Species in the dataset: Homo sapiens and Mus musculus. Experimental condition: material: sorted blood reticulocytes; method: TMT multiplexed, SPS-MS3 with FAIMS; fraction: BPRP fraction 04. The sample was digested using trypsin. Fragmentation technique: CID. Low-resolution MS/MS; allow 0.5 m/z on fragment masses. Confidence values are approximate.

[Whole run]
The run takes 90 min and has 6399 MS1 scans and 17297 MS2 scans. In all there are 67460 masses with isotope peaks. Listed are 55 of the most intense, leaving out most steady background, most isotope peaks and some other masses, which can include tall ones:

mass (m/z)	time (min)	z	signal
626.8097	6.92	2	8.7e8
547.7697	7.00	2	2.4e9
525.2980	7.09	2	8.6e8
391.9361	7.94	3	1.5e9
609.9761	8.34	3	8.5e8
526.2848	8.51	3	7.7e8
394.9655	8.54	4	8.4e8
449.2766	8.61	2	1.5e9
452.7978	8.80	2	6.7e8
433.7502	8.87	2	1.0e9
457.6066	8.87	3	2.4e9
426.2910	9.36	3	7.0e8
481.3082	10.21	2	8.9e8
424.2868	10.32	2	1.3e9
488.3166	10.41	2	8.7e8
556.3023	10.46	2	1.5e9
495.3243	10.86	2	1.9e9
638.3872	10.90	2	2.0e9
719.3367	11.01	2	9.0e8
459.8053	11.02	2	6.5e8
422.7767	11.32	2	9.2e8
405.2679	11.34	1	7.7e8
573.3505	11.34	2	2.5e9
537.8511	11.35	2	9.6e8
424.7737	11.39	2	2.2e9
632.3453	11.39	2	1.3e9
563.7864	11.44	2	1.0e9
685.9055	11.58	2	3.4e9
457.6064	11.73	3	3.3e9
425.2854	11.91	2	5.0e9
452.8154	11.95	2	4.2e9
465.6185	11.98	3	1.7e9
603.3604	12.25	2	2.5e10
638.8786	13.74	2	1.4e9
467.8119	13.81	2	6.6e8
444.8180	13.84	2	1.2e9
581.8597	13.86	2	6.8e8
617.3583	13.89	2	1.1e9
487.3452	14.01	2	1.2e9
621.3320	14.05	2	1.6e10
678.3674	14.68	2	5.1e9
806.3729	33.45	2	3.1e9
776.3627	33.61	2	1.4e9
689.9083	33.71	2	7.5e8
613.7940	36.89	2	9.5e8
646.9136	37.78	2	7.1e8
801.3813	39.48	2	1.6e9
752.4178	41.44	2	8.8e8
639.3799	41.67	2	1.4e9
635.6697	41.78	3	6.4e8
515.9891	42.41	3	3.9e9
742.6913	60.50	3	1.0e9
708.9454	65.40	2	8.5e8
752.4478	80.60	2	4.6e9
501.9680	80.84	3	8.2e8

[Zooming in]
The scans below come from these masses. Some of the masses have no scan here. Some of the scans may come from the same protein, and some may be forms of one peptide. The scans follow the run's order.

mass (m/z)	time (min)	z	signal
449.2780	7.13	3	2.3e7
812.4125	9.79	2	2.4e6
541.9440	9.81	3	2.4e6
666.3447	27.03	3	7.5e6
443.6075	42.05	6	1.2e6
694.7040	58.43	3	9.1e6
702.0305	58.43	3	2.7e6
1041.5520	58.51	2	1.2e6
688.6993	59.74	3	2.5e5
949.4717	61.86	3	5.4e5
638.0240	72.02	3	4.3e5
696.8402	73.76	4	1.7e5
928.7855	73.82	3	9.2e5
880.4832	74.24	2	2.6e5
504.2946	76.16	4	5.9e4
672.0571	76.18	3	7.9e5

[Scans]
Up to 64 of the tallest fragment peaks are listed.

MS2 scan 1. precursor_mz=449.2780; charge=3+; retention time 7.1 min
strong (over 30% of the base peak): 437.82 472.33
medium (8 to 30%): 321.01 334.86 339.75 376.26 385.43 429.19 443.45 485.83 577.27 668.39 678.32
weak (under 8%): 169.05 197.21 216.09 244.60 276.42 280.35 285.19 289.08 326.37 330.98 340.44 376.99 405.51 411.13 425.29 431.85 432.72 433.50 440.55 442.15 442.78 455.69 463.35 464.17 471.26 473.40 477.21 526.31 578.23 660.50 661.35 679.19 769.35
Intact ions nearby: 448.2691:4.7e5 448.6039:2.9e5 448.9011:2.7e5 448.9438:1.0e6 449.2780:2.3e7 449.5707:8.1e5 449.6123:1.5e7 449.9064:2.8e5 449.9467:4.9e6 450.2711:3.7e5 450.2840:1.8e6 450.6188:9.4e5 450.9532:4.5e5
What each peak is:
y1 +K[TMT6plex] 376.26
y2 +S 463.35
y3 +N 577.27
y4 +T 678.32
y4++ 339.75
y6++ +PV 437.82
b2 +NK[TMT6plex] 472.33
b3++ +P 285.19
b4 +V 668.39
b4++ 334.86
b5++ +T 385.43
b6++ +N 442.15
b7++ +S 485.83
y6-NH3++ or y6-H2O++ 429.19
precursor-H2O+++ 443.45
y2 isotope 464.17
b2 isotope 473.40
y3 isotope 578.23
y4 isotope 679.19
Best match: NK[TMT6plex]PVTNSK[TMT6plex] (99%)

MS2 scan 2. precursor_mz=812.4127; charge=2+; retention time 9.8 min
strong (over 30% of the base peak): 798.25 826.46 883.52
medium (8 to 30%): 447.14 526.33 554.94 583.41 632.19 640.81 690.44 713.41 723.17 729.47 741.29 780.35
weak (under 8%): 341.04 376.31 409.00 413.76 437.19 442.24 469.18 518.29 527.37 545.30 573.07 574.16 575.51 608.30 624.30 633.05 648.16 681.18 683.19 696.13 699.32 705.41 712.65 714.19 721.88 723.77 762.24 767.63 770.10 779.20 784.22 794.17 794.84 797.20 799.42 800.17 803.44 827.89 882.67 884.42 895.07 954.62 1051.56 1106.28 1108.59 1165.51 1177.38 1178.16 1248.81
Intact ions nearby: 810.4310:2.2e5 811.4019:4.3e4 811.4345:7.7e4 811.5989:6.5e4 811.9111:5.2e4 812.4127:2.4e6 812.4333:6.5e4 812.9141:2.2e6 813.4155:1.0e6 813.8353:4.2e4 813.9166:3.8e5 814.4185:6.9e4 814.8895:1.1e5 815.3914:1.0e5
What each peak is:
y1 +K[TMT6plex] 376.31
y2 +A 447.14
y3 +A 518.29
y4 +G 575.51
y6 +PG 729.47
y7 +P 826.46
y8 +G 883.52
y9 +A 954.62
y10 +P 1051.56
y10++ 526.33
y11 +G 1108.59
y11++ 554.94
y12++ +G 583.41
y13++ +D 640.81
y14++ +V 690.44
b8 741.29
b9 +G 798.25
b14 1177.38
b8-H2O 723.17
b9-H2O 780.35
precursor-H2O++ 803.44
b9 isotope 799.42
y8 isotope 884.42
Best match: DEVDGGPAGPPGGAAK[TMT6plex] (99%)

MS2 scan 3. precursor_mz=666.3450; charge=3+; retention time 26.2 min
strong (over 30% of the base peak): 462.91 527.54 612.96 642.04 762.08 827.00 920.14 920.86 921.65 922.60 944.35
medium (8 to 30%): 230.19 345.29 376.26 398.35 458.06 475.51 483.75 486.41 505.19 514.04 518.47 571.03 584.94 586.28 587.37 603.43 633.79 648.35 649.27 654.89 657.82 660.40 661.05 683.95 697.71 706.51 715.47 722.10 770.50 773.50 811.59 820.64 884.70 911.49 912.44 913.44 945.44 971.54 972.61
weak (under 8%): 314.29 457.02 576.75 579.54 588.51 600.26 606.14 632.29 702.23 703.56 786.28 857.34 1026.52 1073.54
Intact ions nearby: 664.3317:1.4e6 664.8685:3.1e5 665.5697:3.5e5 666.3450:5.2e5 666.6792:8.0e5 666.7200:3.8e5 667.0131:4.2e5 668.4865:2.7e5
What each peak is:
y1 +K[TMT6plex] 376.26
y2 +V 475.51
y3 +Q 603.43
y4 +V 702.23
y5 +A 773.50
y6++ +E[Cation:Na] 462.91
y7++ +E 527.54
y8++ +D 584.94
y9++ +N 642.04
y10++ +E 706.51
y11++ +Q 770.50
y12++ +I 827.00
b1 +[TMT6plex]-D 345.29
b3 +IQ 586.28
b4 +E 715.47
b6 +ND 944.35
b7 +E 1073.54
b8++ +E[Cation:Na] 612.96
b9++ +A 648.35
b11++ +VQ 762.08
b12++ +V 811.59
y7-H2O++ 518.47
precursor-H2O+++ 660.40
b6 isotope 945.44
Best match: [TMT6plex]-DIQENDEEAVQVK[TMT6plex] plus a sodium ion in place of a proton (+21.982 Da), site not determined (90%)

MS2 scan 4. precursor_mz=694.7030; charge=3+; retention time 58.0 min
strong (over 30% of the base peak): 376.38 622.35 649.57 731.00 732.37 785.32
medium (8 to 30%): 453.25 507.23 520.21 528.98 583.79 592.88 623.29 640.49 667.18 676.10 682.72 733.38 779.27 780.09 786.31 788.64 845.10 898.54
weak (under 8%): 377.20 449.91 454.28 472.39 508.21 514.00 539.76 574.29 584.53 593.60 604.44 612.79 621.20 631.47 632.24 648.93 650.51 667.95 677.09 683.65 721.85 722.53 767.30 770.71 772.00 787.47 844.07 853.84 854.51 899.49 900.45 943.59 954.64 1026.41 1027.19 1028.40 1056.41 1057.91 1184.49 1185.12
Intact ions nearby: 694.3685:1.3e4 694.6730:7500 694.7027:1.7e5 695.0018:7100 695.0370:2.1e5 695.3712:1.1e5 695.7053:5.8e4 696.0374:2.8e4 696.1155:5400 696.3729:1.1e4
What each peak is:
y1 +K[TMT6plex] 376.38
y2 +M 507.23
y3 +D 622.35
y4 +Y 785.32
y5 +L 898.54
y5++ 449.91
y6 +Q 1026.41
y9++ +PNL 676.10
b4 574.29
b5 +G 631.47
b6 +T 732.37
b8 +PN 943.59
b8++ 472.39
b9 +L 1056.41
b9++ 528.98
b10 +Q 1184.49
b10++ 592.88
b11++ +L 649.57
b12++ +Y 731.00
b13++ +D 788.64
y4-H2O 767.30
b10-H2O++ 583.79
b11-H2O++ 640.49
b14-H2O++ 845.10
y1 isotope 377.20
y2 isotope 508.21
y3 isotope 623.29
b6 isotope 733.38
y4 isotope 786.31
y5 isotope 899.49
Best match: [TMT6plex]-DGTAGTPNLQLYDMK[TMT6plex] (99%)

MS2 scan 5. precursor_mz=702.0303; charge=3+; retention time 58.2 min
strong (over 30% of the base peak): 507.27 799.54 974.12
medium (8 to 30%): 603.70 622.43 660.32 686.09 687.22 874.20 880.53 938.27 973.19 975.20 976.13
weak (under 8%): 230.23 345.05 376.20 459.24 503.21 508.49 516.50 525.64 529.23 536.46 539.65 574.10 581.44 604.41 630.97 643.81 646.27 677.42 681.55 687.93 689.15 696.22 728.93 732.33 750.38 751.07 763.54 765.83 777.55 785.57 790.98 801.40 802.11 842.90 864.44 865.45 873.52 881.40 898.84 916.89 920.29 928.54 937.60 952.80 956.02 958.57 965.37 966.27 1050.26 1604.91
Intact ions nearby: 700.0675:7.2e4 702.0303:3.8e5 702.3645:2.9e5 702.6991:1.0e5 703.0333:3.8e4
What each peak is: none made
Best match: unknown

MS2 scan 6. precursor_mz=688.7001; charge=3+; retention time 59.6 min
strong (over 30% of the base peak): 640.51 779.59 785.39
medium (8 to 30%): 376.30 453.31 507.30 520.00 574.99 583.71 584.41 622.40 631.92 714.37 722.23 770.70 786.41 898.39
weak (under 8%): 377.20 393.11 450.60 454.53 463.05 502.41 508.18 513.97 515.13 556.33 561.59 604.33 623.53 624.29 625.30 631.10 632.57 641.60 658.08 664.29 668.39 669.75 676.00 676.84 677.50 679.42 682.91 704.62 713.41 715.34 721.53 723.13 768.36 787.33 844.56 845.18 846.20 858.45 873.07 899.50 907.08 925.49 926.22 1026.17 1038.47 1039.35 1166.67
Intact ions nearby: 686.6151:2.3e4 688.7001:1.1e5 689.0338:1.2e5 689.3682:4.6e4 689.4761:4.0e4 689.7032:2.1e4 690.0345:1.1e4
What each peak is:
y1 +K[TMT6plex] 376.30
y2 +M 507.30
y3 +D 622.40
y4 +Y 785.39
y5 +L 898.39
y9++ 676.00
b6 714.37
b8 +PN 925.49
b9 +L 1038.47
b9++ 520.00
b10 +Q 1166.67
b10++ 583.71
b11++ +L 640.51
b12++ +Y 722.23
b13++ +D 779.59
y3-H2O 604.33
y4-NH3 768.36
b4-H2O 556.33
b10-H2O++ 574.99
y1 isotope 377.20
y2 isotope 508.18
y3 isotope 623.53
b6 isotope 715.34
y4 isotope 786.41
y5 isotope 899.50
b9 isotope 1039.35
Best match: [TMT6plex]-DGTAGT[Dehydrated]PNLQLYDMK[TMT6plex] (45%); or [TMT6plex]-DGT[Dehydrated]AGTPNLQLYDMK[TMT6plex] (25%); or [TMT6plex]-D[Dehydrated]GTAGTPNLQLYDMK[TMT6plex] (20%)

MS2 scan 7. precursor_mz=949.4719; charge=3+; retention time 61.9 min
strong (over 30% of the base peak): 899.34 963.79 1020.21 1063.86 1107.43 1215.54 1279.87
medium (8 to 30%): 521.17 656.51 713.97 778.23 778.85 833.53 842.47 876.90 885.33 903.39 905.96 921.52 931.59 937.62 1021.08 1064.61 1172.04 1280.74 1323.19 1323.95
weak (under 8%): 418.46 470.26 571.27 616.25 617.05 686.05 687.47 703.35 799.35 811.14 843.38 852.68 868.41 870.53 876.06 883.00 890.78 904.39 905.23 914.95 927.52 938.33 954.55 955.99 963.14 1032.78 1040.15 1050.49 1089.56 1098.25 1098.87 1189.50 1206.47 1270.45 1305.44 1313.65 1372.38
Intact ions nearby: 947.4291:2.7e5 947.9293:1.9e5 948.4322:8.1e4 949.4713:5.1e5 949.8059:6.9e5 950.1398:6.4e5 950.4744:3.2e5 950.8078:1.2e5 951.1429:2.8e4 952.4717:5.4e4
What each peak is:
y4 470.26
y9++ 521.17
y12++ +GLT 656.51
y13++ +D 713.97
y14++ +E 778.23
y15++ +Q 842.47
y16++ +L 899.34
y17++ +E 963.79
y18++ +I 1020.21
y19++ +S 1063.86
y20++ +S 1107.43
y21++ +E 1172.04
y22++ +S 1215.54
y23++ +E 1279.87
y24++ +S 1323.19
b9 921.52
b10 +E 1050.49
y15-H2O++ 833.53
b6-H2O 616.25
b9-H2O 903.39
Best match: NSSESESSIELQEDGLTDLSVRPVVR (99%)

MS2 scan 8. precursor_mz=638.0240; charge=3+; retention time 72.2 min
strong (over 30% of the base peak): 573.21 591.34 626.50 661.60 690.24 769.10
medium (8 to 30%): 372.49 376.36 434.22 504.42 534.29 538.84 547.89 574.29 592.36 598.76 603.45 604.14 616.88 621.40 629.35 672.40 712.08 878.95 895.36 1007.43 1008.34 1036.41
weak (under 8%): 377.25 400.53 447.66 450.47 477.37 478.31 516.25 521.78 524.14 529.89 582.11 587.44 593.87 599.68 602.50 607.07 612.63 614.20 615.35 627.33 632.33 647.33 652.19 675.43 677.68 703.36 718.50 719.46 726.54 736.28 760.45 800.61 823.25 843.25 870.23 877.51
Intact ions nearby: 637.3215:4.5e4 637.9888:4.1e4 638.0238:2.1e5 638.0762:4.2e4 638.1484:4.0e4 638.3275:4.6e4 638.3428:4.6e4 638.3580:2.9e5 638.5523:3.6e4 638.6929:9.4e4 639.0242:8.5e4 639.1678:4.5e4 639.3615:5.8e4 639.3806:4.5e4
What each peak is:
y1 +K[TMT6plex] 376.36
y2 +T 477.37
y3 +G 534.29
y4 +G 591.34
y5 +V 690.24
b6 1007.43
b6++ 504.42
b7++ +S 547.89
b9++ +QV 661.60
b12++ +GGT 769.10
y3-H2O 516.25
y5-H2O 672.40
b7-H2O++ 538.84
y1 isotope 377.25
y4 isotope 592.36
Best match: [TMT6plex]-WTVDYLSQVGGTK[TMT6plex] (99%)

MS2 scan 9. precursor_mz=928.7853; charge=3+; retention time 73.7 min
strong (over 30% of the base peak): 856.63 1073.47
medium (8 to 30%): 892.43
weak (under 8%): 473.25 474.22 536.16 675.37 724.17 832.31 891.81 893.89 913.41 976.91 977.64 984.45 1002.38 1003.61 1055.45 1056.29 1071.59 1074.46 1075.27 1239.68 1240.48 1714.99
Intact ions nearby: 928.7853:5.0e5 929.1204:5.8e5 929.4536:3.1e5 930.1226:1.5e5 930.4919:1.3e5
What each peak is:
y2 +PK[TMT6plex] 473.25
y4 +SD 675.37
y8 1071.59
y8++ 536.16
y14++ 856.63
y15++ +A 892.43
y17++ +VA 976.91
b9 832.31
b11 +VA 1002.38
b12 +A 1073.47
y2 isotope 474.22
b12 isotope 1074.46
Best match: DTDDDAAGAVAAPPAIDFPAEVSDPK[TMT6plex] (90%)

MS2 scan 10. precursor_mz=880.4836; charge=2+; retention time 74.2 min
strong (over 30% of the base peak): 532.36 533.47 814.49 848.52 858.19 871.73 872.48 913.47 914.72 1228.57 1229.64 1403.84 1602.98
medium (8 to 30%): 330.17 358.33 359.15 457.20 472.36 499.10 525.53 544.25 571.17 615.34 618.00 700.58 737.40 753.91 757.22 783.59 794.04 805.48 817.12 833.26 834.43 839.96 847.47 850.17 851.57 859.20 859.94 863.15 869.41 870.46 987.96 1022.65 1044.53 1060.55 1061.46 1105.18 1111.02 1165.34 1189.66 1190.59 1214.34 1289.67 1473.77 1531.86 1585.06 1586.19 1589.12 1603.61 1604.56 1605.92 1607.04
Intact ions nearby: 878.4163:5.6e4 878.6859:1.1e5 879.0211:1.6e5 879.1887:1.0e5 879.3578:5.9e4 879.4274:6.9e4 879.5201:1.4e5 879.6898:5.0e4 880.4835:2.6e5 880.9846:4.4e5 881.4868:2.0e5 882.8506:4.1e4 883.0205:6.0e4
What each peak is:
y4 532.36
y7 +TVD 847.47
y9 +NV 1060.55
y10 +E 1189.66
b1 +[TMT6plex]-Q 358.33
b2 +N 472.36
b3 +V 571.17
b4 +E 700.58
b5 +N 814.49
b6 +V 913.47
b9 +TVD 1228.57
a1 330.17
precursor-H2O++ 871.73
Best match: [TMT6plex]-QNVENVTVDMLLR (99%)

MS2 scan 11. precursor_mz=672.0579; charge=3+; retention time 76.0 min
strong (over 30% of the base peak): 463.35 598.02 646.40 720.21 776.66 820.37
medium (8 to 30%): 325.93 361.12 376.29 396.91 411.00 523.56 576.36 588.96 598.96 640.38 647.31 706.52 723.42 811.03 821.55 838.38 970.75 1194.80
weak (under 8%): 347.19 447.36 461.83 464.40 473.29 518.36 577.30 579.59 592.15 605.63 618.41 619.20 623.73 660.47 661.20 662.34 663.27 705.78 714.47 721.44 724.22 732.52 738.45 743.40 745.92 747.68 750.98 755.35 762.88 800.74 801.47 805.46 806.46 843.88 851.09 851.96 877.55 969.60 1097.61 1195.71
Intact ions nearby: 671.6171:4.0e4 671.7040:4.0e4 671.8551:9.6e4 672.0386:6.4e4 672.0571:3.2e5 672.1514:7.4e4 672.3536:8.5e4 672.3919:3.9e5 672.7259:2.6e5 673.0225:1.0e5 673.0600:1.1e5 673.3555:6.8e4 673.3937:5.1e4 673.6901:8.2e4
What each peak is:
y1 +K[TMT6plex] 376.29
y2 +S 463.35
y3 +I 576.36
y4 +F 723.42
y5 +D 838.38
y6 +M 969.60
y7 +Q 1097.61
y8 +P 1194.80
y8++ 598.02
b4++ 325.93
b5++ +A 361.12
b6++ +V 411.00
b8++ +PQ 523.56
b10++ +MD 646.40
b11++ +F 720.21
b12++ +I 776.66
y4-NH3 706.52
b13-H2O++ 811.03
b9++ or y8-H2O++ 588.96
b6 or b13++ 820.37
y2 isotope 464.40
y3 isotope 577.30
y8 isotope 1195.71
Best match: [TMT6plex]-IHVAAVPQMDFISK[TMT6plex] (99%)

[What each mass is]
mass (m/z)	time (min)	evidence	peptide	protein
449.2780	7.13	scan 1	NK[TMT6plex]PVTNSK[TMT6plex]	Eif2a
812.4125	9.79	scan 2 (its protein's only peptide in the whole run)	DEVDGGPAGPPGGAAK[TMT6plex]	Tmem30a (rests on one peptide)
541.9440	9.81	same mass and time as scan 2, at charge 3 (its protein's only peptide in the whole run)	DEVDGGPAGPPGGAAK[TMT6plex]	Tmem30a (rests on one peptide)
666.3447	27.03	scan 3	[TMT6plex]-DIQENDEEAVQVK[TMT6plex] with a sodium ion in place of a proton (+21.982 Da) (unlocalised)	Psmd11
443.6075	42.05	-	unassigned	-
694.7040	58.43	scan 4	[TMT6plex]-DGTAGTPNLQLYDMK[TMT6plex]	Eif2a
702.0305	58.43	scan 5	unassigned	-
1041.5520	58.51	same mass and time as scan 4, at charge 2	[TMT6plex]-DGTAGTPNLQLYDMK[TMT6plex]	Eif2a
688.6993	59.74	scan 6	[TMT6plex]-DGTAGT[Dehydrated]PNLQLYDMK[TMT6plex] (site uncertain)	Eif2a
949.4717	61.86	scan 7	NSSESESSIELQEDGLTDLSVRPVVR	Eif2ak1
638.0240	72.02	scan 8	[TMT6plex]-WTVDYLSQVGGTK[TMT6plex]	Tyw5
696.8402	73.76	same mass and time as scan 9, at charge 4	DTDDDAAGAVAAPPAIDFPAEVSDPK[TMT6plex]	Eif2ak1
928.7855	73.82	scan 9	DTDDDAAGAVAAPPAIDFPAEVSDPK[TMT6plex]	Eif2ak1
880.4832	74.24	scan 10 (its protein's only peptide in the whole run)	[TMT6plex]-QNVENVTVDMLLR	Fcho1 (rests on one peptide)
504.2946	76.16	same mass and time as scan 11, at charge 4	[TMT6plex]-IHVAAVPQMDFISK[TMT6plex]	Tyw5
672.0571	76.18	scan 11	[TMT6plex]-IHVAAVPQMDFISK[TMT6plex]	Tyw5

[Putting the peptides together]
- Scans 1, 4 and 6: 2 peptides of Eukaryotic translation initiation factor 2A (Eif2a, Q8BJW6). These scans cover residues 101-115 and 453-460 of its 581 residues.
- Scans 7 and 9: 2 peptides of Eukaryotic translation initiation factor 2-alpha kinase 1 (Eif2ak1, Q9Z2R9). These scans cover residues 12-37 and 313-338 of its 619 residues.
- Scans 8 and 11: 2 peptides of tRNA wybutosine-synthesizing protein 5 (Tyw5, A2RSX7). These scans cover residues 44-56 and 60-73 of its 315 residues.